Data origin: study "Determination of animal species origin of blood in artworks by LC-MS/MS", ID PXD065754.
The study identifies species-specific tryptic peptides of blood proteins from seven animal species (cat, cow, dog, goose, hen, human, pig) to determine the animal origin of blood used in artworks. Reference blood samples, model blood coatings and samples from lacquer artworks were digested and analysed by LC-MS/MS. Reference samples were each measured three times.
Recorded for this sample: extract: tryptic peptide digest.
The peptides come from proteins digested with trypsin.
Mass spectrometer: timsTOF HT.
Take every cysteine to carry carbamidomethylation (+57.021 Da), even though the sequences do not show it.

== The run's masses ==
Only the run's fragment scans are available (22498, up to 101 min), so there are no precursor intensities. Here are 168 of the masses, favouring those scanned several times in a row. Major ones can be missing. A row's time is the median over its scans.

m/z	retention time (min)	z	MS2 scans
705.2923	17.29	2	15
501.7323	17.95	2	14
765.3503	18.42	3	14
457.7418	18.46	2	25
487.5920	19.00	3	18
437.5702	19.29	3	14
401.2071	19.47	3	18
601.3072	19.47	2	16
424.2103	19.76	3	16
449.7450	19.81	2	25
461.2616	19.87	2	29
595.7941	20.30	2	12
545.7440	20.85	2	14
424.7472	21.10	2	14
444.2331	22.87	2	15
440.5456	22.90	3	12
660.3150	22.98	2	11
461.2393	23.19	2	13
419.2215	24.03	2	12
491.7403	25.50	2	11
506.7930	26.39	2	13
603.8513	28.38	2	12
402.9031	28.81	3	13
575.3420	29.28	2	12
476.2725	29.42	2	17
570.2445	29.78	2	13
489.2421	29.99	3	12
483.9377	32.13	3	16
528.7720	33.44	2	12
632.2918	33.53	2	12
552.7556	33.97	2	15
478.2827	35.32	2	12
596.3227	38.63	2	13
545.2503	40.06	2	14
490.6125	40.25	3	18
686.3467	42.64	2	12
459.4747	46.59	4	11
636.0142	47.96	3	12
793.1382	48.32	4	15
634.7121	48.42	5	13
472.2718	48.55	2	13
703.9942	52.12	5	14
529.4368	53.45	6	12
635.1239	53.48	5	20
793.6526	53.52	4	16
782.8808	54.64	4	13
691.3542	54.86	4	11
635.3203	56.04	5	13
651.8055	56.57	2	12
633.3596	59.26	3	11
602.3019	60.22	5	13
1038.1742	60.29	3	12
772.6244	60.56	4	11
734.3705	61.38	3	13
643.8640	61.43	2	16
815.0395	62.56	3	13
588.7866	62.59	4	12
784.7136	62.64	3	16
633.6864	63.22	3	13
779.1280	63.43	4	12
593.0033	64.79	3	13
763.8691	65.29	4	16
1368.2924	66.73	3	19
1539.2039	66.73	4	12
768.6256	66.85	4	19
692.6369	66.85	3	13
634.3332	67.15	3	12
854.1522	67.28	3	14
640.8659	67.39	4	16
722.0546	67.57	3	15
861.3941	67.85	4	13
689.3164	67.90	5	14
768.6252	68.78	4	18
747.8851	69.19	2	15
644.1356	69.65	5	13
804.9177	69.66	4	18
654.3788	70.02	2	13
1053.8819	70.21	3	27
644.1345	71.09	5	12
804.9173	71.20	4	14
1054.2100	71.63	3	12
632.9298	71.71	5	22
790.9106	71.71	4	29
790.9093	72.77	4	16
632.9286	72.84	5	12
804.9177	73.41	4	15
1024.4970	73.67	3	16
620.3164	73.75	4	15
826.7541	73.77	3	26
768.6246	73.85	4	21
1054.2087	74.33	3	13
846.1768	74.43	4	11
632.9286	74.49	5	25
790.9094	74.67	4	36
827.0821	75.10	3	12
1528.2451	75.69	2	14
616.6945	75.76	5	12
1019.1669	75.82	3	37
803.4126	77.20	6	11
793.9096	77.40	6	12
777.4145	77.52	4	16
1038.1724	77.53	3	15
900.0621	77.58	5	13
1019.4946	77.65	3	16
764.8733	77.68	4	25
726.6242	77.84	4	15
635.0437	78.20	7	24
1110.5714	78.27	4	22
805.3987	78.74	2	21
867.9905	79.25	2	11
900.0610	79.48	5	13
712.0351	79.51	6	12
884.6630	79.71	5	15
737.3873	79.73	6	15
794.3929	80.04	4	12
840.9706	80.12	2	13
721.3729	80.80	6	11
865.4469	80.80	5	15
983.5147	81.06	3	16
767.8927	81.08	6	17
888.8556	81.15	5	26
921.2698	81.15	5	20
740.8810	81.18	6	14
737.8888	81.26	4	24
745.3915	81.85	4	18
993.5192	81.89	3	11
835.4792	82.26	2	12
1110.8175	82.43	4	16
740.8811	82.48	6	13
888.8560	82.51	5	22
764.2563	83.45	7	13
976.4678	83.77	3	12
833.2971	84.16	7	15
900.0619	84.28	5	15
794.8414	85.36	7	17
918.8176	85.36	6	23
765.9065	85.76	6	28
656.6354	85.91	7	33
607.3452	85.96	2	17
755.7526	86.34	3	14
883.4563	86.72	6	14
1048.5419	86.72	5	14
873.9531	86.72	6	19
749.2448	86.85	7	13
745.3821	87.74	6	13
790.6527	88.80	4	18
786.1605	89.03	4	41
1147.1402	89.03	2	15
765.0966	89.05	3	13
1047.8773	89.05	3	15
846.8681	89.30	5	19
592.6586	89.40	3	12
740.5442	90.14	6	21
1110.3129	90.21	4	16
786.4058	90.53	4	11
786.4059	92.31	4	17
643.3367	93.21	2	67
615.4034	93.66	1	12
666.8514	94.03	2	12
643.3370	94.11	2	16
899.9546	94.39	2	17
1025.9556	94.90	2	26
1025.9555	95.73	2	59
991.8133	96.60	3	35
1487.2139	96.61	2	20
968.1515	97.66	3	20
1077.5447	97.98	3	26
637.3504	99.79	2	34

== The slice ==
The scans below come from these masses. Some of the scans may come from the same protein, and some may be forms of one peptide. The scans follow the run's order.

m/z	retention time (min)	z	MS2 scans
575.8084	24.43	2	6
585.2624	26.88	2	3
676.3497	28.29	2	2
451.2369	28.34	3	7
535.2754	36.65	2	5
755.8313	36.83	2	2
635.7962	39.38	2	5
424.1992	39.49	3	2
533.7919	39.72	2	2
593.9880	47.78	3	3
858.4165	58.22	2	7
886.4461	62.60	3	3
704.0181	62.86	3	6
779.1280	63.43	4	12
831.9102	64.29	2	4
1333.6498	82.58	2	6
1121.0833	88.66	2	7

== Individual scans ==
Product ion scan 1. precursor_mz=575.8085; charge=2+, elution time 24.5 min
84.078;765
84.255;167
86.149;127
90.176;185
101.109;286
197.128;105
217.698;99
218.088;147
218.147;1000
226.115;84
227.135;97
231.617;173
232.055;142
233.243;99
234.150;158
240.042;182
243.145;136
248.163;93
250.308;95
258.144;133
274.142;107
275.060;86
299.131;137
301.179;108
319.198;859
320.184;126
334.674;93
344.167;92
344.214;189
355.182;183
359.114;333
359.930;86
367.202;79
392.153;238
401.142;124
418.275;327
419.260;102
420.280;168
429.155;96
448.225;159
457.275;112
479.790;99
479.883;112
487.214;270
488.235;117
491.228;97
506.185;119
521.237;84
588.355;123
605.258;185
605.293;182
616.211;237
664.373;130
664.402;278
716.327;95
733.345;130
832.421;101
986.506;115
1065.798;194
Candidate: KNEDFVVTAK
Estimated probability: 99%
Interpreted peaks:
84.078;765 (?)
84.255;167 (?)
86.149;127 (?)
90.176;185 (?)
101.109;286 (a1)
197.128;105 (?)
217.698;99 (?)
218.088;147 (?)
218.147;1000 (y2)
226.115;84 (b2-NH3)
227.135;97 (?)
231.617;173 (?)
232.055;142 (?)
233.243;99 (?)
234.150;158 (?)
240.042;182 (?)
243.145;136 (b2)
248.163;93 (?)
250.308;95 (?)
258.144;133 (?)
274.142;107 (?)
275.060;86 (?)
299.131;137 (?)
301.179;108 (?)
319.198;859 (y3)
320.184;126 (?)
334.674;93 (?)
344.167;92 (?)
344.214;189 (?)
355.182;183 (?)
359.114;333 (?)
359.930;86 (?)
367.202;79 (?)
392.153;238 (?)
401.142;124 (?)
418.275;327 (?)
419.260;102 (?)
420.280;168 (?)
429.155;96 (?)
448.225;159 (?)
457.275;112 (?)
479.790;99 (?)
479.883;112 (?)
487.214;270 (b4)
488.235;117 (?)
491.228;97 (?)
506.185;119 (NEDF internal)
521.237;84 (?)
588.355;123 (?)
605.258;185 (?)
605.293;182 (?)
616.211;237 (?)
664.373;130 (?)
664.402;278 (y6)
716.327;95 (b6-NH3)
733.345;130 (b6)
832.421;101 (b7)
986.506;115 (b9-H2O)
1065.798;194 (?)

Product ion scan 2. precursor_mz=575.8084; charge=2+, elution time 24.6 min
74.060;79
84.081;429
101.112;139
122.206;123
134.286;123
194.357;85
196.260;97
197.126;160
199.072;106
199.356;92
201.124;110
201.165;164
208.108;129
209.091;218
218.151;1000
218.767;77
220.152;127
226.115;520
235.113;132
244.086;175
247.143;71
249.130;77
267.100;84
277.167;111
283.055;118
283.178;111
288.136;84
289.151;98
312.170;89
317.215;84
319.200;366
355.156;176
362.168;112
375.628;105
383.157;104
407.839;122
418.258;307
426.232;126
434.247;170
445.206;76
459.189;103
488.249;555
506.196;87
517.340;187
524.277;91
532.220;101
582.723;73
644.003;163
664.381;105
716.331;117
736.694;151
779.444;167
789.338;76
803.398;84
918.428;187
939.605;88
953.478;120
Candidate: KNEDFVVTAK
Estimated probability: 99%
Interpreted peaks:
74.060;79 (T immonium)
84.081;429 (K-NH3 immonium)
101.112;139 (?)
122.206;123 (?)
134.286;123 (?)
194.357;85 (?)
196.260;97 (?)
197.126;160 (?)
199.072;106 (?)
199.356;92 (?)
201.124;110 (y2-NH3)
201.165;164 (?)
208.108;129 (?)
209.091;218 (?)
218.151;1000 (y2)
218.767;77 (?)
220.152;127 (?)
226.115;520 (b2-NH3)
235.113;132 (?)
244.086;175 (?)
247.143;71 (?)
249.130;77 (?)
267.100;84 (?)
277.167;111 (?)
283.055;118 (?)
283.178;111 (?)
288.136;84 (?)
289.151;98 (?)
312.170;89 (?)
317.215;84 (?)
319.200;366 (y3)
355.156;176 (b3-NH3)
362.168;112 (?)
375.628;105 (?)
383.157;104 (?)
407.839;122 (?)
418.258;307 (y4)
426.232;126 (?)
434.247;170 (?)
445.206;76 (?)
459.189;103 (?)
488.249;555 (?)
506.196;87 (?)
517.340;187 (y5)
524.277;91 (?)
532.220;101 (?)
582.723;73 (?)
644.003;163 (?)
664.381;105 (?)
716.331;117 (b6-NH3)
736.694;151 (?)
779.444;167 (y7)
789.338;76 (?)
803.398;84 (?)
918.428;187 (?)
939.605;88 (?)
953.478;120 (?)

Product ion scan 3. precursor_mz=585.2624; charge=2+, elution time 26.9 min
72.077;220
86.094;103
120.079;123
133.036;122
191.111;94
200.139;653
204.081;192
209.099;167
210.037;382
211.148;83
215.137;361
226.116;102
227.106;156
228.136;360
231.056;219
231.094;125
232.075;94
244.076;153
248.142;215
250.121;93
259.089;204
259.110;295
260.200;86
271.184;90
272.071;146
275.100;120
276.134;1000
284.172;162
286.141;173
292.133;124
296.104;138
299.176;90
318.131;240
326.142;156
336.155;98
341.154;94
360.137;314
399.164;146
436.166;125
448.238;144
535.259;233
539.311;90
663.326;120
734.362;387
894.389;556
Candidate: FQCAQSICR
Estimated probability: 99%
Interpreted peaks:
72.077;220 (?)
86.094;103 (L/I immonium)
120.079;123 (F immonium)
133.036;122 (?)
191.111;94 (?)
200.139;653 (?)
204.081;192 (?)
209.099;167 (?)
210.037;382 (?)
211.148;83 (?)
215.137;361 (?)
226.116;102 (?)
227.106;156 (?)
228.136;360 (?)
231.056;219 (?)
231.094;125 (?)
232.075;94 (?)
244.076;153 (?)
248.142;215 (a2)
250.121;93 (?)
259.089;204 (?)
259.110;295 (b2-NH3)
260.200;86 (?)
271.184;90 (?)
272.071;146 (?)
275.100;120 (?)
276.134;1000 (b2)
284.172;162 (?)
286.141;173 (?)
292.133;124 (?)
296.104;138 (?)
299.176;90 (?)
318.131;240 (?)
326.142;156 (?)
336.155;98 (?)
341.154;94 (?)
360.137;314 (?)
399.164;146 (?)
436.166;125 (b3)
448.238;144 (y3)
535.259;233 (y4)
539.311;90 (?)
663.326;120 (y5)
734.362;387 (y6)
894.389;556 (y7)

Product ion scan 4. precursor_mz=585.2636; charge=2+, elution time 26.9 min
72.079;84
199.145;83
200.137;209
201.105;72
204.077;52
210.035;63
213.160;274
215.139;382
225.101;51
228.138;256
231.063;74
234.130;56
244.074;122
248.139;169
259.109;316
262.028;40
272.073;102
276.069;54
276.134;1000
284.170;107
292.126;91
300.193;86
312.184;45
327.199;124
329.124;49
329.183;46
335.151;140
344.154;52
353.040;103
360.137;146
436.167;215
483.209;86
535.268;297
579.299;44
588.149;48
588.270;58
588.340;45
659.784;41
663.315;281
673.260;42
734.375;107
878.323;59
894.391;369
The same precursor as scan 3 and at about the same time. Recurring here: scan 3's b2, b3, y4, y5, y6 and y7.
Candidate: FQCAQSICR
Estimated probability: 99%
Interpreted peaks:
72.079;84 (?)
199.145;83 (?)
200.137;209 (?)
201.105;72 (?)
204.077;52 (?)
210.035;63 (?)
213.160;274 (?)
215.139;382 (?)
225.101;51 (?)
228.138;256 (?)
231.063;74 (?)
234.130;56 (?)
244.074;122 (?)
248.139;169 (a2)
259.109;316 (b2-NH3)
262.028;40 (?)
272.073;102 (?)
276.069;54 (?)
276.134;1000 (b2)
284.170;107 (?)
292.126;91 (?)
300.193;86 (?)
312.184;45 (?)
327.199;124 (?)
329.124;49 (?)
329.183;46 (QSI internal)
335.151;140 (y2)
344.154;52 (?)
353.040;103 (?)
360.137;146 (QCA internal)
436.167;215 (b3)
483.209;86 (?)
535.268;297 (y4)
579.299;44 (?)
588.149;48 (?)
588.270;58 (?)
588.340;45 (?)
659.784;41 (?)
663.315;281 (y5)
673.260;42 (?)
734.375;107 (y6)
878.323;59 (?)
894.391;369 (y7)

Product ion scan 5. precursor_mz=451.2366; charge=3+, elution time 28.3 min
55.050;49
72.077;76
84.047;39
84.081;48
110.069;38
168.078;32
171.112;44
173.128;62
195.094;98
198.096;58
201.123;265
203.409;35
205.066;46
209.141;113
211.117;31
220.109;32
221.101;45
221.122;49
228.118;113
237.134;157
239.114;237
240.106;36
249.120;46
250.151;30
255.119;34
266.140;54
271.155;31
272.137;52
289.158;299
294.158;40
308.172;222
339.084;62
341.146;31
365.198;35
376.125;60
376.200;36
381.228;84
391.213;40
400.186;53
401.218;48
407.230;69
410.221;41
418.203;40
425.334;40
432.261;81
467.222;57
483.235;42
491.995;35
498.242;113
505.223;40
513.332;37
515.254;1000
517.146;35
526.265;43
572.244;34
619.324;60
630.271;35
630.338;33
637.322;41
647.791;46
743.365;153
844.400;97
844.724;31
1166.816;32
Candidate: TVAVHTLDPENR
Estimated probability: 99%
Interpreted peaks:
55.050;49 (?)
72.077;76 (?)
84.047;39 (?)
84.081;48 (?)
110.069;38 (H immonium)
168.078;32 (?)
171.112;44 (VA internal)
173.128;62 (a2)
195.094;98 (?)
198.096;58 (?)
201.123;265 (b2)
203.409;35 (?)
205.066;46 (?)
209.141;113 (?)
211.117;31 (HT-CO internal)
220.109;32 (?)
221.101;45 (HT-H2O internal)
221.122;49 (?)
228.118;113 (?)
237.134;157 (VH internal)
239.114;237 (HT internal)
240.106;36 (?)
249.120;46 (?)
250.151;30 (?)
255.119;34 (?)
266.140;54 (?)
271.155;31 (?)
272.137;52 (y2-NH3)
289.158;299 (y2)
294.158;40 (?)
308.172;222 (AVH internal)
339.084;62 (?)
341.146;31 (PEN internal)
365.198;35 (?)
376.125;60 (?)
376.200;36 (?)
381.228;84 (?)
391.213;40 (?)
400.186;53 (y3-H2O)
401.218;48 (?)
407.230;69 (?)
410.221;41 (b8-H2O++)
418.203;40 (y3)
425.334;40 (?)
432.261;81 (?)
467.222;57 (HTLD internal)
483.235;42 (?)
491.995;35 (?)
498.242;113 (?)
505.223;40 (?)
513.332;37 (?)
515.254;1000 (y4)
517.146;35 (?)
526.265;43 (?)
572.244;34 (?)
619.324;60 (?)
630.271;35 (y5)
630.338;33 (?)
637.322;41 (?)
647.791;46 (?)
743.365;153 (y6)
844.400;97 (y7)
844.724;31 (?)
1166.816;32 (?)

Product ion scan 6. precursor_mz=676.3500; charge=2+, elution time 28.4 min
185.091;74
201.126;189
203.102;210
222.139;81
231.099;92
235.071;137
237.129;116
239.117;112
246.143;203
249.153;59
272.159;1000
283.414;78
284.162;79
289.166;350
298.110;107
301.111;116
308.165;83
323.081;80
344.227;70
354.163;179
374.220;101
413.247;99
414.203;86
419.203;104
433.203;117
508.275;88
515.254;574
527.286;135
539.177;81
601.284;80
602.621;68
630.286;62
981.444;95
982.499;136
The same neutral mass as scan 5, at another charge and at about the same time. Shared peaks include scan 5's b2, y2 and y4.
Candidate: TVAVHTLDPENR
Estimated probability: 90%
Interpreted peaks:
185.091;74 (?)
201.126;189 (b2)
203.102;210 (?)
222.139;81 (?)
231.099;92 (?)
235.071;137 (?)
237.129;116 (?)
239.117;112 (HT internal)
246.143;203 (?)
249.153;59 (?)
272.159;1000 (b3)
283.414;78 (?)
284.162;79 (?)
289.166;350 (y2)
298.110;107 (?)
301.111;116 (?)
308.165;83 (?)
323.081;80 (?)
344.227;70 (?)
354.163;179 (?)
374.220;101 (?)
413.247;99 (?)
414.203;86 (y7-NH3++)
419.203;104 (?)
433.203;117 (?)
508.275;88 (?)
515.254;574 (y4)
527.286;135 (?)
539.177;81 (?)
601.284;80 (?)
602.621;68 (?)
630.286;62 (y5)
981.444;95 (?)
982.499;136 (?)

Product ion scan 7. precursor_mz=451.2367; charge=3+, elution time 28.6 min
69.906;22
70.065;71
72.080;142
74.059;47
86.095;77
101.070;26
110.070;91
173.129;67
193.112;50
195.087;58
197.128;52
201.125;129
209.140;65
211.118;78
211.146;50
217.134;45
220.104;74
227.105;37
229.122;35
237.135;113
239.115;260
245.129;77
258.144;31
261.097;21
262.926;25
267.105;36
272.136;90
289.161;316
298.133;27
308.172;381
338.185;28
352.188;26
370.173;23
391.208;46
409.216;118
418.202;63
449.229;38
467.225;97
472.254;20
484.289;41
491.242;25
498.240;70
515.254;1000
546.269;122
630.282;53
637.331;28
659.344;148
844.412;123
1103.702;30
Same precursor as scan 5 and at about the same time. Shared peaks include scan 5's b2, y2, y3, y4, y5 and y7.
Candidate: TVAVHTLDPENR
Estimated probability: 99%
Interpreted peaks:
69.906;22 (?)
70.065;71 (P immonium)
72.080;142 (V immonium)
74.059;47 (a1)
86.095;77 (L/I immonium)
101.070;26 (?)
110.070;91 (H immonium)
173.129;67 (a2)
193.112;50 (?)
195.087;58 (?)
197.128;52 (?)
201.125;129 (b2)
209.140;65 (VH-CO internal)
211.118;78 (HT-CO internal)
211.146;50 (?)
217.134;45 (?)
220.104;74 (?)
227.105;37 (?)
229.122;35 (?)
237.135;113 (VH internal)
239.115;260 (HT internal)
245.129;77 (?)
258.144;31 (?)
261.097;21 (?)
262.926;25 (?)
267.105;36 (?)
272.136;90 (y2-NH3)
289.161;316 (y2)
298.133;27 (?)
308.172;381 (AVH internal)
338.185;28 (?)
352.188;26 (?)
370.173;23 (?)
391.208;46 (?)
409.216;118 (AVHT internal)
418.202;63 (y3)
449.229;38 (?)
467.225;97 (HTLD internal)
472.254;20 (?)
484.289;41 (?)
491.242;25 (y8++)
498.240;70 (?)
515.254;1000 (y4)
546.269;122 (?)
630.282;53 (y5)
637.331;28 (?)
659.344;148 (?)
844.412;123 (y7)
1103.702;30 (?)

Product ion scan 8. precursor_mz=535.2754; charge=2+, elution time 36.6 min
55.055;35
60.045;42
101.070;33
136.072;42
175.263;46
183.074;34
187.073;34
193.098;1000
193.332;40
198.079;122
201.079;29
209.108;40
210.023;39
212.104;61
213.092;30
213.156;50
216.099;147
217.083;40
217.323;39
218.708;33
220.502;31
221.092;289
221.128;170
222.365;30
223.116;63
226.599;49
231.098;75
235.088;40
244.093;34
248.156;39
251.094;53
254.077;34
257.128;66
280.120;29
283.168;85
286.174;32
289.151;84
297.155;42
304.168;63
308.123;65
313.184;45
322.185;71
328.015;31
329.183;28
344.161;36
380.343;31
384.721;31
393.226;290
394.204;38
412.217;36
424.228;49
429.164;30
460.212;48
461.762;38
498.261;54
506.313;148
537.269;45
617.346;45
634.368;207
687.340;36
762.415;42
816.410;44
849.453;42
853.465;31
Candidate: GYSQQLAFR
Estimated probability: 99%
Interpreted peaks:
55.055;35 (?)
60.045;42 (S immonium)
101.070;33 (Q immonium)
136.072;42 (?)
175.263;46 (?)
183.074;34 (?)
187.073;34 (?)
193.098;1000 (a2)
193.332;40 (?)
198.079;122 (?)
201.079;29 (?)
209.108;40 (?)
210.023;39 (?)
212.104;61 (?)
213.092;30 (?)
213.156;50 (?)
216.099;147 (SQ internal)
217.083;40 (?)
217.323;39 (?)
218.708;33 (?)
220.502;31 (?)
221.092;289 (b2)
221.128;170 (?)
222.365;30 (?)
223.116;63 (?)
226.599;49 (?)
231.098;75 (?)
235.088;40 (?)
244.093;34 (?)
248.156;39 (?)
251.094;53 (?)
254.077;34 (?)
257.128;66 (?)
280.120;29 (?)
283.168;85 (?)
286.174;32 (?)
289.151;84 (?)
297.155;42 (?)
304.168;63 (?)
308.123;65 (b3)
313.184;45 (QLA internal)
322.185;71 (y2)
328.015;31 (?)
329.183;28 (?)
344.161;36 (?)
380.343;31 (?)
384.721;31 (?)
393.226;290 (y3)
394.204;38 (?)
412.217;36 (?)
424.228;49 (?)
429.164;30 (?)
460.212;48 (?)
461.762;38 (?)
498.261;54 (y8-NH3++)
506.313;148 (y4)
537.269;45 (?)
617.346;45 (y5-NH3)
634.368;207 (y5)
687.340;36 (?)
762.415;42 (y6)
816.410;44 (?)
849.453;42 (y7)
853.465;31 (?)

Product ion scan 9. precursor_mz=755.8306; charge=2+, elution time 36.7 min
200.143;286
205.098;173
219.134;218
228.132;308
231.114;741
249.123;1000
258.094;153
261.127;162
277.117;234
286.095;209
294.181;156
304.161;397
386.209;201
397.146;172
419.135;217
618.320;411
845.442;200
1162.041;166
Candidate: EFCNDQVNSLER
Estimated probability: 75%
Interpreted peaks:
200.143;286 (?)
205.098;173 (?)
219.134;218 (?)
228.132;308 (QV internal)
231.114;741 (?)
249.123;1000 (a2)
258.094;153 (?)
261.127;162 (?)
277.117;234 (b2)
286.095;209 (?)
294.181;156 (?)
304.161;397 (y2)
386.209;201 (?)
397.146;172 (?)
419.135;217 (b3-H2O)
618.320;411 (y5)
845.442;200 (y7)
1162.041;166 (?)

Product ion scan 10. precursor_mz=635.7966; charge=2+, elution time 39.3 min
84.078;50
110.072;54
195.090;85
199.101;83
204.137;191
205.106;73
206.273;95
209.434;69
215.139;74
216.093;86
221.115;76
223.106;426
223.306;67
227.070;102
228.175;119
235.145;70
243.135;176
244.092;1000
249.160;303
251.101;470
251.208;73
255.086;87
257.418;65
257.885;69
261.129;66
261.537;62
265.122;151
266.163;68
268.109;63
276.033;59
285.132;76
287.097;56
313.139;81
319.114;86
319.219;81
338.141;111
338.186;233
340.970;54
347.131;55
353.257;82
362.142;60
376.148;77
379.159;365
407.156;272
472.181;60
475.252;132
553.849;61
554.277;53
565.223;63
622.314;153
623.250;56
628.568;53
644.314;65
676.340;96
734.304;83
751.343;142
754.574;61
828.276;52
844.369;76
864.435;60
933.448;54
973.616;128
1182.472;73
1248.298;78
Candidate: AGDYIEFHYR
Estimated probability: 99%
Interpreted peaks:
84.078;50 (?)
110.072;54 (H immonium)
195.090;85 (?)
199.101;83 (?)
204.137;191 (?)
205.106;73 (?)
206.273;95 (?)
209.434;69 (?)
215.139;74 (?)
216.093;86 (?)
221.115;76 (?)
223.106;426 (?)
223.306;67 (?)
227.070;102 (?)
228.175;119 (?)
235.145;70 (?)
243.135;176 (?)
244.092;1000 (b3)
249.160;303 (?)
251.101;470 (?)
251.208;73 (?)
255.086;87 (?)
257.418;65 (?)
257.885;69 (?)
261.129;66 (?)
261.537;62 (?)
265.122;151 (?)
266.163;68 (?)
268.109;63 (?)
276.033;59 (?)
285.132;76 (?)
287.097;56 (?)
313.139;81 (?)
319.114;86 (?)
319.219;81 (?)
338.141;111 (?)
338.186;233 (y2)
340.970;54 (?)
347.131;55 (?)
353.257;82 (?)
362.142;60 (?)
376.148;77 (?)
379.159;365 (a4)
407.156;272 (b4)
472.181;60 (?)
475.252;132 (?)
553.849;61 (?)
554.277;53 (?)
565.223;63 (?)
622.314;153 (y4)
623.250;56 (?)
628.568;53 (?)
644.314;65 (?)
676.340;96 (?)
734.304;83 (?)
751.343;142 (y5)
754.574;61 (?)
828.276;52 (?)
844.369;76 (?)
864.435;60 (y6)
933.448;54 (?)
973.616;128 (?)
1182.472;73 (?)
1248.298;78 (?)

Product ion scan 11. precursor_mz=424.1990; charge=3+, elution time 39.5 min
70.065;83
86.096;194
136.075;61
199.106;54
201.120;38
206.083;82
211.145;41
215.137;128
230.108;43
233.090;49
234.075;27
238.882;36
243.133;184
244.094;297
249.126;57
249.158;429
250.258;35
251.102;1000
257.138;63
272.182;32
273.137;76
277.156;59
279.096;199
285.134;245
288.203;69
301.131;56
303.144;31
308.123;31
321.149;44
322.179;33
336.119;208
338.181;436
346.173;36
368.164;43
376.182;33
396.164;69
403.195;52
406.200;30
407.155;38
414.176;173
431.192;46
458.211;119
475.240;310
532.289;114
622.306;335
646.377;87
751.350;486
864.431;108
Same neutral mass as scan 10, in a different charge state and at about the same time. The peaks in common include that scan's b3, b4, y2, y4, y5 and y6.
Candidate: AGDYIEFHYR
Estimated probability: 99%
Interpreted peaks:
70.065;83 (?)
86.096;194 (L/I immonium)
136.075;61 (Y immonium)
199.106;54 (?)
201.120;38 (?)
206.083;82 (?)
211.145;41 (?)
215.137;128 (?)
230.108;43 (?)
233.090;49 (?)
234.075;27 (?)
238.882;36 (?)
243.133;184 (?)
244.094;297 (b3)
249.126;57 (?)
249.158;429 (?)
250.258;35 (?)
251.102;1000 (?)
257.138;63 (?)
272.182;32 (?)
273.137;76 (?)
277.156;59 (?)
279.096;199 (?)
285.134;245 (?)
288.203;69 (?)
301.131;56 (?)
303.144;31 (y4-NH3++)
308.123;31 (?)
321.149;44 (?)
322.179;33 (?)
336.119;208 (GDY internal)
338.181;436 (y2)
346.173;36 (?)
368.164;43 (?)
376.182;33 (y5++)
396.164;69 (EFH-H2O internal)
403.195;52 (?)
406.200;30 (?)
407.155;38 (b4)
414.176;173 (EFH internal)
431.192;46 (?)
458.211;119 (y3-NH3)
475.240;310 (y3)
532.289;114 (?)
622.306;335 (y4)
646.377;87 (?)
751.350;486 (y5)
864.431;108 (y6)

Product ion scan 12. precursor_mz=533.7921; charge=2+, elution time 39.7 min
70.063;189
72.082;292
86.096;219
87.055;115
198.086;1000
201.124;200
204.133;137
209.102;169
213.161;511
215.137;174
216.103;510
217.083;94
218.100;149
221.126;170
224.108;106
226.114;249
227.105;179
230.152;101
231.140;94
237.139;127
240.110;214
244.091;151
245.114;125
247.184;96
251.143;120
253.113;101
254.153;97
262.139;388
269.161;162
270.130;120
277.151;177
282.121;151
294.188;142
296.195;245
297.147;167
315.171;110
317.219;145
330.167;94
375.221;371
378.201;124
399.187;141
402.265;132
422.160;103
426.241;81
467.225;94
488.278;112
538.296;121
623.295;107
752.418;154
Candidate: NTVTIYLDK
Estimated probability: 98%
Interpreted peaks:
70.063;189 (?)
72.082;292 (V immonium)
86.096;219 (L/I immonium)
87.055;115 (a1)
198.086;1000 (b2-H2O)
201.124;200 (?)
204.133;137 (?)
209.102;169 (?)
213.161;511 (?)
215.137;174 (?)
216.103;510 (?)
217.083;94 (?)
218.100;149 (?)
221.126;170 (?)
224.108;106 (?)
226.114;249 (?)
227.105;179 (?)
230.152;101 (?)
231.140;94 (?)
237.139;127 (?)
240.110;214 (?)
244.091;151 (?)
245.114;125 (y2-NH3)
247.184;96 (?)
251.143;120 (?)
253.113;101 (?)
254.153;97 (?)
262.139;388 (y2)
269.161;162 (?)
270.130;120 (?)
277.151;177 (?)
282.121;151 (?)
294.188;142 (?)
296.195;245 (?)
297.147;167 (?)
315.171;110 (b3)
317.219;145 (?)
330.167;94 (?)
375.221;371 (y3)
378.201;124 (TIY internal)
399.187;141 (b4-NH3)
402.265;132 (?)
422.160;103 (?)
426.241;81 (y7++)
467.225;94 (?)
488.278;112 (?)
538.296;121 (y4)
623.295;107 (?)
752.418;154 (y6)

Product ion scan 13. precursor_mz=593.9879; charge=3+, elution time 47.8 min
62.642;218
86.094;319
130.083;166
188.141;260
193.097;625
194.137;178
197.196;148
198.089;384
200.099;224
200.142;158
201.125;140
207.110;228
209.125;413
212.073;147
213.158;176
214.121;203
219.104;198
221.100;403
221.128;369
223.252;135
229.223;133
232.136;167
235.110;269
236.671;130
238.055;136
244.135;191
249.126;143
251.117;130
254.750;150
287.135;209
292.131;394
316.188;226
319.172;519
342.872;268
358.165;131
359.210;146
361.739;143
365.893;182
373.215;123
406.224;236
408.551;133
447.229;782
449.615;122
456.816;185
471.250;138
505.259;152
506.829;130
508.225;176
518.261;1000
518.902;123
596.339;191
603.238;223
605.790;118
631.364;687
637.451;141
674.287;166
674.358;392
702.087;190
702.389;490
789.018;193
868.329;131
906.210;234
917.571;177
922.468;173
Candidate: RPYSVAIAGYALAQSGR
Estimated probability: 99%
Interpreted peaks:
62.642;218 (?)
86.094;319 (L/I immonium)
130.083;166 (?)
188.141;260 (?)
193.097;625 (?)
194.137;178 (?)
197.196;148 (?)
198.089;384 (?)
200.099;224 (?)
200.142;158 (?)
201.125;140 (?)
207.110;228 (?)
209.125;413 (?)
212.073;147 (?)
213.158;176 (?)
214.121;203 (?)
219.104;198 (?)
221.100;403 (?)
221.128;369 (?)
223.252;135 (?)
229.223;133 (?)
232.136;167 (y2)
235.110;269 (?)
236.671;130 (?)
238.055;136 (?)
244.135;191 (?)
249.126;143 (?)
251.117;130 (?)
254.750;150 (?)
287.135;209 (AQS internal)
292.131;394 (?)
316.188;226 (?)
319.172;519 (y3)
342.872;268 (?)
358.165;131 (?)
359.210;146 (?)
361.739;143 (?)
365.893;182 (?)
373.215;123 (?)
406.224;236 (?)
408.551;133 (?)
447.229;782 (y4)
449.615;122 (?)
456.816;185 (?)
471.250;138 (?)
505.259;152 (?)
506.829;130 (?)
508.225;176 (?)
518.261;1000 (y5)
518.902;123 (?)
596.339;191 (?)
603.238;223 (?)
605.790;118 (?)
631.364;687 (y6)
637.451;141 (?)
674.287;166 (?)
674.358;392 (b6)
702.087;190 (?)
702.389;490 (y7)
789.018;193 (?)
868.329;131 (?)
906.210;234 (?)
917.571;177 (?)
922.468;173 (y9)

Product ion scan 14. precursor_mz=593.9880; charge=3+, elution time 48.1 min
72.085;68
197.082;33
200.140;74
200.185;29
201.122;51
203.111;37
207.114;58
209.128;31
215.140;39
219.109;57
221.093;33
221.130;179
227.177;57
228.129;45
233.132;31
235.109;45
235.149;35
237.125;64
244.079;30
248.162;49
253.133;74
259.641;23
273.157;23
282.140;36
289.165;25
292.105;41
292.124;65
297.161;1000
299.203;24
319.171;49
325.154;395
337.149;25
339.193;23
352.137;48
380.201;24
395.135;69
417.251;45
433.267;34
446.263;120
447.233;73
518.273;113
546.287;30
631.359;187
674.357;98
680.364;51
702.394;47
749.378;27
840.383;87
The same precursor as scan 13 and at about the same time. Shared peaks include scan 13's b6, y3, y4, y5, y6 and y7.
Candidate: RPYSVAIAGYALAQSGR
Estimated probability: 90%
Interpreted peaks:
72.085;68 (?)
197.082;33 (?)
200.140;74 (?)
200.185;29 (?)
201.122;51 (?)
203.111;37 (?)
207.114;58 (?)
209.128;31 (?)
215.140;39 (?)
219.109;57 (?)
221.093;33 (?)
221.130;179 (?)
227.177;57 (?)
228.129;45 (?)
233.132;31 (?)
235.109;45 (?)
235.149;35 (?)
237.125;64 (?)
244.079;30 (?)
248.162;49 (?)
253.133;74 (?)
259.641;23 (y5++)
273.157;23 (?)
282.140;36 (?)
289.165;25 (?)
292.105;41 (?)
292.124;65 (?)
297.161;1000 (?)
299.203;24 (?)
319.171;49 (y3)
325.154;395 (?)
337.149;25 (?)
339.193;23 (?)
352.137;48 (?)
380.201;24 (?)
395.135;69 (?)
417.251;45 (?)
433.267;34 (?)
446.263;120 (?)
447.233;73 (y4)
518.273;113 (y5)
546.287;30 (?)
631.359;187 (y6)
674.357;98 (b6)
680.364;51 (?)
702.394;47 (y7)
749.378;27 (?)
840.383;87 (?)

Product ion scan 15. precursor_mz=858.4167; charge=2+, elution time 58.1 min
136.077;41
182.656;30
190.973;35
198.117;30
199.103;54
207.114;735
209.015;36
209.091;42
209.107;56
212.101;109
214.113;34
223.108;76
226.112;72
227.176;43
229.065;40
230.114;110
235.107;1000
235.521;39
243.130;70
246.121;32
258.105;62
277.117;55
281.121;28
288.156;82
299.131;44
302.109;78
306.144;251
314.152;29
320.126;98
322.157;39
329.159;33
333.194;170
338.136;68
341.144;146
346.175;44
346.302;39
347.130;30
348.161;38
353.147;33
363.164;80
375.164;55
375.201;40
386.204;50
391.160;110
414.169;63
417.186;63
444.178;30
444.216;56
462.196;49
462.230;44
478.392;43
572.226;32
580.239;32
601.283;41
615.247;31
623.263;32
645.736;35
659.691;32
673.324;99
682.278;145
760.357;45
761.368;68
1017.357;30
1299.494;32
Candidate: YAASSYLSLSPNEWK
Estimated probability: 90%
Interpreted peaks:
136.077;41 (Y immonium)
182.656;30 (?)
190.973;35 (?)
198.117;30 (?)
199.103;54 (?)
207.114;735 (a2)
209.015;36 (?)
209.091;42 (?)
209.107;56 (?)
212.101;109 (PN internal)
214.113;34 (?)
223.108;76 (?)
226.112;72 (?)
227.176;43 (?)
229.065;40 (?)
230.114;110 (AAS internal)
235.107;1000 (b2)
235.521;39 (?)
243.130;70 (?)
246.121;32 (?)
258.105;62 (?)
277.117;55 (?)
281.121;28 (SPN-H2O internal)
288.156;82 (SLS internal)
299.131;44 (SPN internal)
302.109;78 (?)
306.144;251 (b3)
314.152;29 (?)
320.126;98 (?)
322.157;39 (?)
329.159;33 (?)
333.194;170 (y2)
338.136;68 (?)
341.144;146 (PNE internal)
346.175;44 (?)
346.302;39 (?)
347.130;30 (?)
348.161;38 (?)
353.147;33 (?)
363.164;80 (?)
375.164;55 (b4-H2O)
375.201;40 (?)
386.204;50 (?)
391.160;110 (?)
414.169;63 (?)
417.186;63 (?)
444.178;30 (?)
444.216;56 (y3-H2O)
462.196;49 (b5-H2O)
462.230;44 (y3)
478.392;43 (?)
572.226;32 (?)
580.239;32 (?)
601.283;41 (?)
615.247;31 (?)
623.263;32 (?)
645.736;35 (?)
659.691;32 (?)
673.324;99 (y5)
682.278;145 (?)
760.357;45 (y6)
761.368;68 (?)
1017.357;30 (?)
1299.494;32 (?)

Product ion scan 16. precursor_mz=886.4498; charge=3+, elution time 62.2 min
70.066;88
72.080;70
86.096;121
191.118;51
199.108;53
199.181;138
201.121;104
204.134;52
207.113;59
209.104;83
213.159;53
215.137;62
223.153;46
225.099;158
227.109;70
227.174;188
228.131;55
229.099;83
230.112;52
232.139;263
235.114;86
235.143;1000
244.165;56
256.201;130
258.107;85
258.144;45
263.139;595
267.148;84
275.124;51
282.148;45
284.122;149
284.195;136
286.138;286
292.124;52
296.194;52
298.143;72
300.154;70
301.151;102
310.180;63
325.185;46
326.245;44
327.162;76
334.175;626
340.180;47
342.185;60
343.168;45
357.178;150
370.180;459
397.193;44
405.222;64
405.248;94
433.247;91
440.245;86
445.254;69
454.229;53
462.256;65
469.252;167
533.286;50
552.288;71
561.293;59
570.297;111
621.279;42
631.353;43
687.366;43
Candidate: YVAVMPPHIGDQPLTGAYSVTLDGR
Estimated probability: 90%
Interpreted peaks:
70.066;88 (P immonium)
72.080;70 (V immonium)
86.096;121 (L/I immonium)
191.118;51 (?)
199.108;53 (?)
199.181;138 (?)
201.121;104 (?)
204.134;52 (?)
207.113;59 (?)
209.104;83 (?)
213.159;53 (?)
215.137;62 (?)
223.153;46 (?)
225.099;158 (?)
227.109;70 (?)
227.174;188 (?)
228.131;55 (?)
229.099;83 (?)
230.112;52 (TGA internal)
232.139;263 (y2)
235.114;86 (?)
235.143;1000 (a2)
244.165;56 (?)
256.201;130 (?)
258.107;85 (?)
258.144;45 (?)
263.139;595 (b2)
267.148;84 (?)
275.124;51 (?)
282.148;45 (?)
284.122;149 (?)
284.195;136 (?)
286.138;286 (IGD internal)
292.124;52 (?)
296.194;52 (?)
298.143;72 (?)
300.154;70 (?)
301.151;102 (?)
310.180;63 (?)
325.185;46 (?)
326.245;44 (?)
327.162;76 (?)
334.175;626 (b3)
340.180;47 (?)
342.185;60 (?)
343.168;45 (?)
357.178;150 (?)
370.180;459 (?)
397.193;44 (?)
405.222;64 (PHIG internal)
405.248;94 (a4)
433.247;91 (b4)
440.245;86 (?)
445.254;69 (PPHI internal)
454.229;53 (DQPL internal)
462.256;65 (?)
469.252;167 (?)
533.286;50 (b10++)
552.288;71 (?)
561.293;59 (y5)
570.297;111 (y11++)
621.279;42 (?)
631.353;43 (?)
687.366;43 (?)

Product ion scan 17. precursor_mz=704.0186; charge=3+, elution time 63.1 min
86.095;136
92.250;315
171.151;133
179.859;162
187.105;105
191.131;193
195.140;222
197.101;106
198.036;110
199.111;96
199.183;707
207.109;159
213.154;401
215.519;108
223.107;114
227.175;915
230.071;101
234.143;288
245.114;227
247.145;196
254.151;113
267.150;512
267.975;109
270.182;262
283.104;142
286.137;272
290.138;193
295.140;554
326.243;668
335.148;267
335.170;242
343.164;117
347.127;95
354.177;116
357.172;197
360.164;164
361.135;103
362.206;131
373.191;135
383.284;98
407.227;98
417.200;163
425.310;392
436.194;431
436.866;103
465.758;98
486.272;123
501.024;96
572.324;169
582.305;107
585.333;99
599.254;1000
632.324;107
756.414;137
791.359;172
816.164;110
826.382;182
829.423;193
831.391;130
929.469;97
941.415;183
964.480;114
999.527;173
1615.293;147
Candidate: VFFHLNAVALGDGGLYTCR
Estimated probability: 90%
Interpreted peaks:
86.095;136 (L/I immonium)
92.250;315 (?)
171.151;133 (?)
179.859;162 (?)
187.105;105 (?)
191.131;193 (?)
195.140;222 (?)
197.101;106 (?)
198.036;110 (?)
199.111;96 (?)
199.183;707 (?)
207.109;159 (?)
213.154;401 (?)
215.519;108 (?)
223.107;114 (?)
227.175;915 (?)
230.071;101 (?)
234.143;288 (?)
245.114;227 (?)
247.145;196 (b2)
254.151;113 (?)
267.150;512 (?)
267.975;109 (?)
270.182;262 (?)
283.104;142 (?)
286.137;272 (LGD internal)
290.138;193 (?)
295.140;554 (?)
326.243;668 (?)
335.148;267 (y2)
335.170;242 (?)
343.164;117 (?)
347.127;95 (?)
354.177;116 (?)
357.172;197 (ALGD internal)
360.164;164 (?)
361.135;103 (?)
362.206;131 (?)
373.191;135 (?)
383.284;98 (?)
407.227;98 (?)
417.200;163 (?)
425.310;392 (?)
436.194;431 (y3)
436.866;103 (?)
465.758;98 (?)
486.272;123 (?)
501.024;96 (?)
572.324;169 (?)
582.305;107 (?)
585.333;99 (b11++)
599.254;1000 (y4)
632.324;107 (?)
756.414;137 (b15++)
791.359;172 (?)
816.164;110 (?)
826.382;182 (y7)
829.423;193 (b7)
831.391;130 (?)
929.469;97 (?)
941.415;183 (y8)
964.480;114 (?)
999.527;173 (b9)
1615.293;147 (?)

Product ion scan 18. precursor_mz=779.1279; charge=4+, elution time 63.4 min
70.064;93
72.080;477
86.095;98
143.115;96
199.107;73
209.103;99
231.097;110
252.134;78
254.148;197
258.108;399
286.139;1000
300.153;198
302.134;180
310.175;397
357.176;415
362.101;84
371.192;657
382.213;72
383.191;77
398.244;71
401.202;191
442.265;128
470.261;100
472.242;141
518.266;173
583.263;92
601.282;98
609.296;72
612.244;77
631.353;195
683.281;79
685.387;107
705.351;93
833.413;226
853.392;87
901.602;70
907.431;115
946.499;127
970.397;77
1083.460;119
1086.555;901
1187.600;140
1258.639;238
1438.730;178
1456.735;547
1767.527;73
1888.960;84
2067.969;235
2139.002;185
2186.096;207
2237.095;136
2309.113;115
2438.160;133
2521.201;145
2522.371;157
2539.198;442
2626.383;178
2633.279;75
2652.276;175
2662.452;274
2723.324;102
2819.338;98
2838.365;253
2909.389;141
Candidate: not identified

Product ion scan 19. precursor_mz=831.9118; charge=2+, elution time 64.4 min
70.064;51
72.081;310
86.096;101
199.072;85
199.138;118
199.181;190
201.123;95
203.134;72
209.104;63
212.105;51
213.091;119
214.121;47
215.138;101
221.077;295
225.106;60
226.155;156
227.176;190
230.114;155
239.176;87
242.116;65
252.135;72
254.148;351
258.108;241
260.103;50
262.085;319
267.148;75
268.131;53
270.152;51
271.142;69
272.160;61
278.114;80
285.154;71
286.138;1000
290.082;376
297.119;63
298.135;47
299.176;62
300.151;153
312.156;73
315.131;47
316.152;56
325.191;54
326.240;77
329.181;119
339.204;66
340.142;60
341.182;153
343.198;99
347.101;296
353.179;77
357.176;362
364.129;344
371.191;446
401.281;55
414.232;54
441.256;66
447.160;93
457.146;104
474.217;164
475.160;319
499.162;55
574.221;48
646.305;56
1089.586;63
Candidate: CEGQVPDVTFELLR
Estimated probability: 90%
Interpreted peaks:
70.064;51 (P immonium)
72.081;310 (V immonium)
86.096;101 (L/I immonium)
199.072;85 (?)
199.138;118 (?)
199.181;190 (?)
201.123;95 (?)
203.134;72 (?)
209.104;63 (?)
212.105;51 (?)
213.091;119 (?)
214.121;47 (?)
215.138;101 (?)
221.077;295 (?)
225.106;60 (?)
226.155;156 (?)
227.176;190 (?)
230.114;155 (?)
239.176;87 (?)
242.116;65 (?)
252.135;72 (?)
254.148;351 (?)
258.108;241 (?)
260.103;50 (?)
262.085;319 (a2)
267.148;75 (?)
268.131;53 (?)
270.152;51 (?)
271.142;69 (?)
272.160;61 (?)
278.114;80 (?)
285.154;71 (GQV internal)
286.138;1000 (?)
290.082;376 (b2)
297.119;63 (EGQ-H2O internal)
298.135;47 (?)
299.176;62 (?)
300.151;153 (?)
312.156;73 (VPD internal)
315.131;47 (EGQ internal)
316.152;56 (?)
325.191;54 (?)
326.240;77 (?)
329.181;119 (?)
339.204;66 (?)
340.142;60 (?)
341.182;153 (?)
343.198;99 (?)
347.101;296 (b3)
353.179;77 (?)
357.176;362 (?)
364.129;344 (?)
371.191;446 (?)
401.281;55 (y3)
414.232;54 (?)
441.256;66 (?)
447.160;93 (a4)
457.146;104 (b4-H2O)
474.217;164 (?)
475.160;319 (b4)
499.162;55 (?)
574.221;48 (b5)
646.305;56 (?)
1089.586;63 (y9)

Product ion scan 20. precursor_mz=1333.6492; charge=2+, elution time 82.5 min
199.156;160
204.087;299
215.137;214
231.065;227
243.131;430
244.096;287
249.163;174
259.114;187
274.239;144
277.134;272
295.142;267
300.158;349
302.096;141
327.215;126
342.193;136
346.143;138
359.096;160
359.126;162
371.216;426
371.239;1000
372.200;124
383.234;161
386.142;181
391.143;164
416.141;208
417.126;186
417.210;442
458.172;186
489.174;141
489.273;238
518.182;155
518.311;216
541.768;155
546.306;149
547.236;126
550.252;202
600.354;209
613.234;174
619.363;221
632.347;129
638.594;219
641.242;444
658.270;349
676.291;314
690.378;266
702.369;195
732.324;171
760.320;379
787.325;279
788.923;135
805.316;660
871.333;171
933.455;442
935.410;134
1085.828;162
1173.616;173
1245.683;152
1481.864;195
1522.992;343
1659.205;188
Candidate: LEGDDQFLEVFEAPTGVEATFPVR
Estimated probability: 90%
Interpreted peaks:
199.156;160 (?)
204.087;299 (?)
215.137;214 (a2)
231.065;227 (?)
243.131;430 (b2)
244.096;287 (?)
249.163;174 (?)
259.114;187 (?)
274.239;144 (?)
277.134;272 (?)
295.142;267 (?)
300.158;349 (b3)
302.096;141 (?)
327.215;126 (?)
342.193;136 (?)
346.143;138 (?)
359.096;160 (?)
359.126;162 (?)
371.216;426 (?)
371.239;1000 (y3)
372.200;124 (?)
383.234;161 (?)
386.142;181 (?)
391.143;164 (?)
416.141;208 (GDDQ internal)
417.126;186 (EGDD internal)
417.210;442 (?)
458.172;186 (?)
489.174;141 (?)
489.273;238 (FLEV internal)
518.182;155 (?)
518.311;216 (y4)
541.768;155 (?)
546.306;149 (?)
547.236;126 (?)
550.252;202 (?)
600.354;209 (?)
613.234;174 (?)
619.363;221 (y5)
632.347;129 (?)
638.594;219 (?)
641.242;444 (b6-NH3)
658.270;349 (b6)
676.291;314 (?)
690.378;266 (?)
702.369;195 (?)
732.324;171 (?)
760.320;379 (?)
787.325;279 (b7-H2O)
788.923;135 (?)
805.316;660 (?)
871.333;171 (?)
933.455;442 (?)
935.410;134 (?)
1085.828;162 (?)
1173.616;173 (y11)
1245.683;152 (?)
1481.864;195 (?)
1522.992;343 (?)
1659.205;188 (?)

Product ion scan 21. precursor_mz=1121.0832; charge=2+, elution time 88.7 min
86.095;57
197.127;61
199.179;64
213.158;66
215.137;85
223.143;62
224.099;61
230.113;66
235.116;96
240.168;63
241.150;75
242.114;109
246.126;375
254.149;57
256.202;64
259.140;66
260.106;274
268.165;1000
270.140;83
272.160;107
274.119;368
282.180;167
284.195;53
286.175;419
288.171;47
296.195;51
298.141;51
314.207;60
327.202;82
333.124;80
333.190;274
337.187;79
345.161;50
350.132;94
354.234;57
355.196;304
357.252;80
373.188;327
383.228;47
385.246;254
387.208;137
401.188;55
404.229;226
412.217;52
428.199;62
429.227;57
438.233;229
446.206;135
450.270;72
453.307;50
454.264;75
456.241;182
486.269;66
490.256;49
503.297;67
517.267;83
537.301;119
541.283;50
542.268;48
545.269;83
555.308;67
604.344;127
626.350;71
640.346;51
Candidate: ATLVCLISDFYPSGLTVAWK
Estimated probability: 90%
Interpreted peaks:
86.095;57 (L/I immonium)
197.127;61 (?)
199.179;64 (?)
213.158;66 (?)
215.137;85 (?)
223.143;62 (?)
224.099;61 (?)
230.113;66 (?)
235.116;96 (?)
240.168;63 (?)
241.150;75 (?)
242.114;109 (PSG internal)
246.126;375 (?)
254.149;57 (GLT-H2O internal)
256.202;64 (?)
259.140;66 (?)
260.106;274 (?)
268.165;1000 (b3-H2O)
270.140;83 (?)
272.160;107 (GLT internal)
274.119;368 (?)
282.180;167 (?)
284.195;53 (?)
286.175;419 (b3)
288.171;47 (?)
296.195;51 (TLV-H2O internal)
298.141;51 (?)
314.207;60 (TLV internal)
327.202;82 (?)
333.124;80 (?)
333.190;274 (y2)
337.187;79 (?)
345.161;50 (?)
350.132;94 (SDF internal)
354.234;57 (?)
355.196;304 (PSGL internal)
357.252;80 (a4)
373.188;327 (LVC internal)
383.228;47 (?)
385.246;254 (b4)
387.208;137 (CLI internal)
401.188;55 (?)
404.229;226 (y3)
412.217;52 (?)
428.199;62 (?)
429.227;57 (?)
438.233;229 (?)
446.206;135 (?)
450.270;72 (?)
453.307;50 (?)
454.264;75 (?)
456.241;182 (PSGLT internal)
486.269;66 (y4-NH3)
490.256;49 (?)
503.297;67 (y4)
517.267;83 (?)
537.301;119 (?)
541.283;50 (?)
542.268;48 (?)
545.269;83 (b5)
555.308;67 (?)
604.344;127 (y5)
626.350;71 (?)
640.346;51 (b6-H2O)

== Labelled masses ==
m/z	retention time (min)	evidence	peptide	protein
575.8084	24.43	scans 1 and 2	KNEDFVVTAK	Complement C3 (A0ABI8ASK7)
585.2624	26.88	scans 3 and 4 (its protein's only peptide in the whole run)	FQCAQSICR	PRG3 (rests on one peptide)
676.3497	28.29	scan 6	TVAVHTLDPENR	Complement C3 (A0ABI8ASK7)
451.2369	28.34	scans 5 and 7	TVAVHTLDPENR	Complement C3 (A0ABI8ASK7)
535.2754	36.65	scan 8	GYSQQLAFR	Complement C3 (A0ABI8ASK7)
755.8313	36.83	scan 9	EFCNDQVNSLER (uncertain)	Complement C3 (A0ABI8ASK7), if the peptide is right
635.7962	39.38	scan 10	AGDYIEFHYR	Complement C3 (A0ABI8ASK7)
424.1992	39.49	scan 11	AGDYIEFHYR	Complement C3 (A0ABI8ASK7)
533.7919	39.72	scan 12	NTVTIYLDK	Complement C3 (A0ABI8ASK7)
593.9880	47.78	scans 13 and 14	RPYSVAIAGYALAQSGR	Complement C3 (A0ABI8ASK7)
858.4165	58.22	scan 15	YAASSYLSLSPNEWK	Ig-like domain-containing protein (A0ABI7XRB3)
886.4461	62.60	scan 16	YVAVMPPHIGDQPLTGAYSVTLDGR	BLVRB
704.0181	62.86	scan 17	VFFHLNAVALGDGGLYTCR	A1BG
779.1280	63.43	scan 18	unknown	-
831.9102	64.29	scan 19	CEGQVPDVTFELLR	A1BG
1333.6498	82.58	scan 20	LEGDDQFLEVFEAPTGVEATFPVR	A1BG
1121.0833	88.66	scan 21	ATLVCLISDFYPSGLTVAWK	Ig-like domain-containing protein (A0ABI7XRB3)

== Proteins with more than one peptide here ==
- Scans 1, 2, 5, 6, 7, 8, 10, 11, 12, 13 and 14: 6 peptides of Complement C3 (C3, A0ABI8ASK7). These scans cover residues 942-953, 1053-1061, 1173-1182, 1186-1202, 1404-1413 and 1520-1528 of its 1741 residues. Scan 9 may belong here too.
- Scans 15 and 21: 2 peptides of Ig-like domain-containing protein (A0ABI7XRB3). These scans cover residues 24-43 and 66-80 of its 106 residues.
- Scans 17, 19 and 20: 3 peptides of Ig-like domain-containing protein (A1BG, A0ABI8APP3). These scans cover residues 155-178, 266-284 and 431-444 of its 503 residues.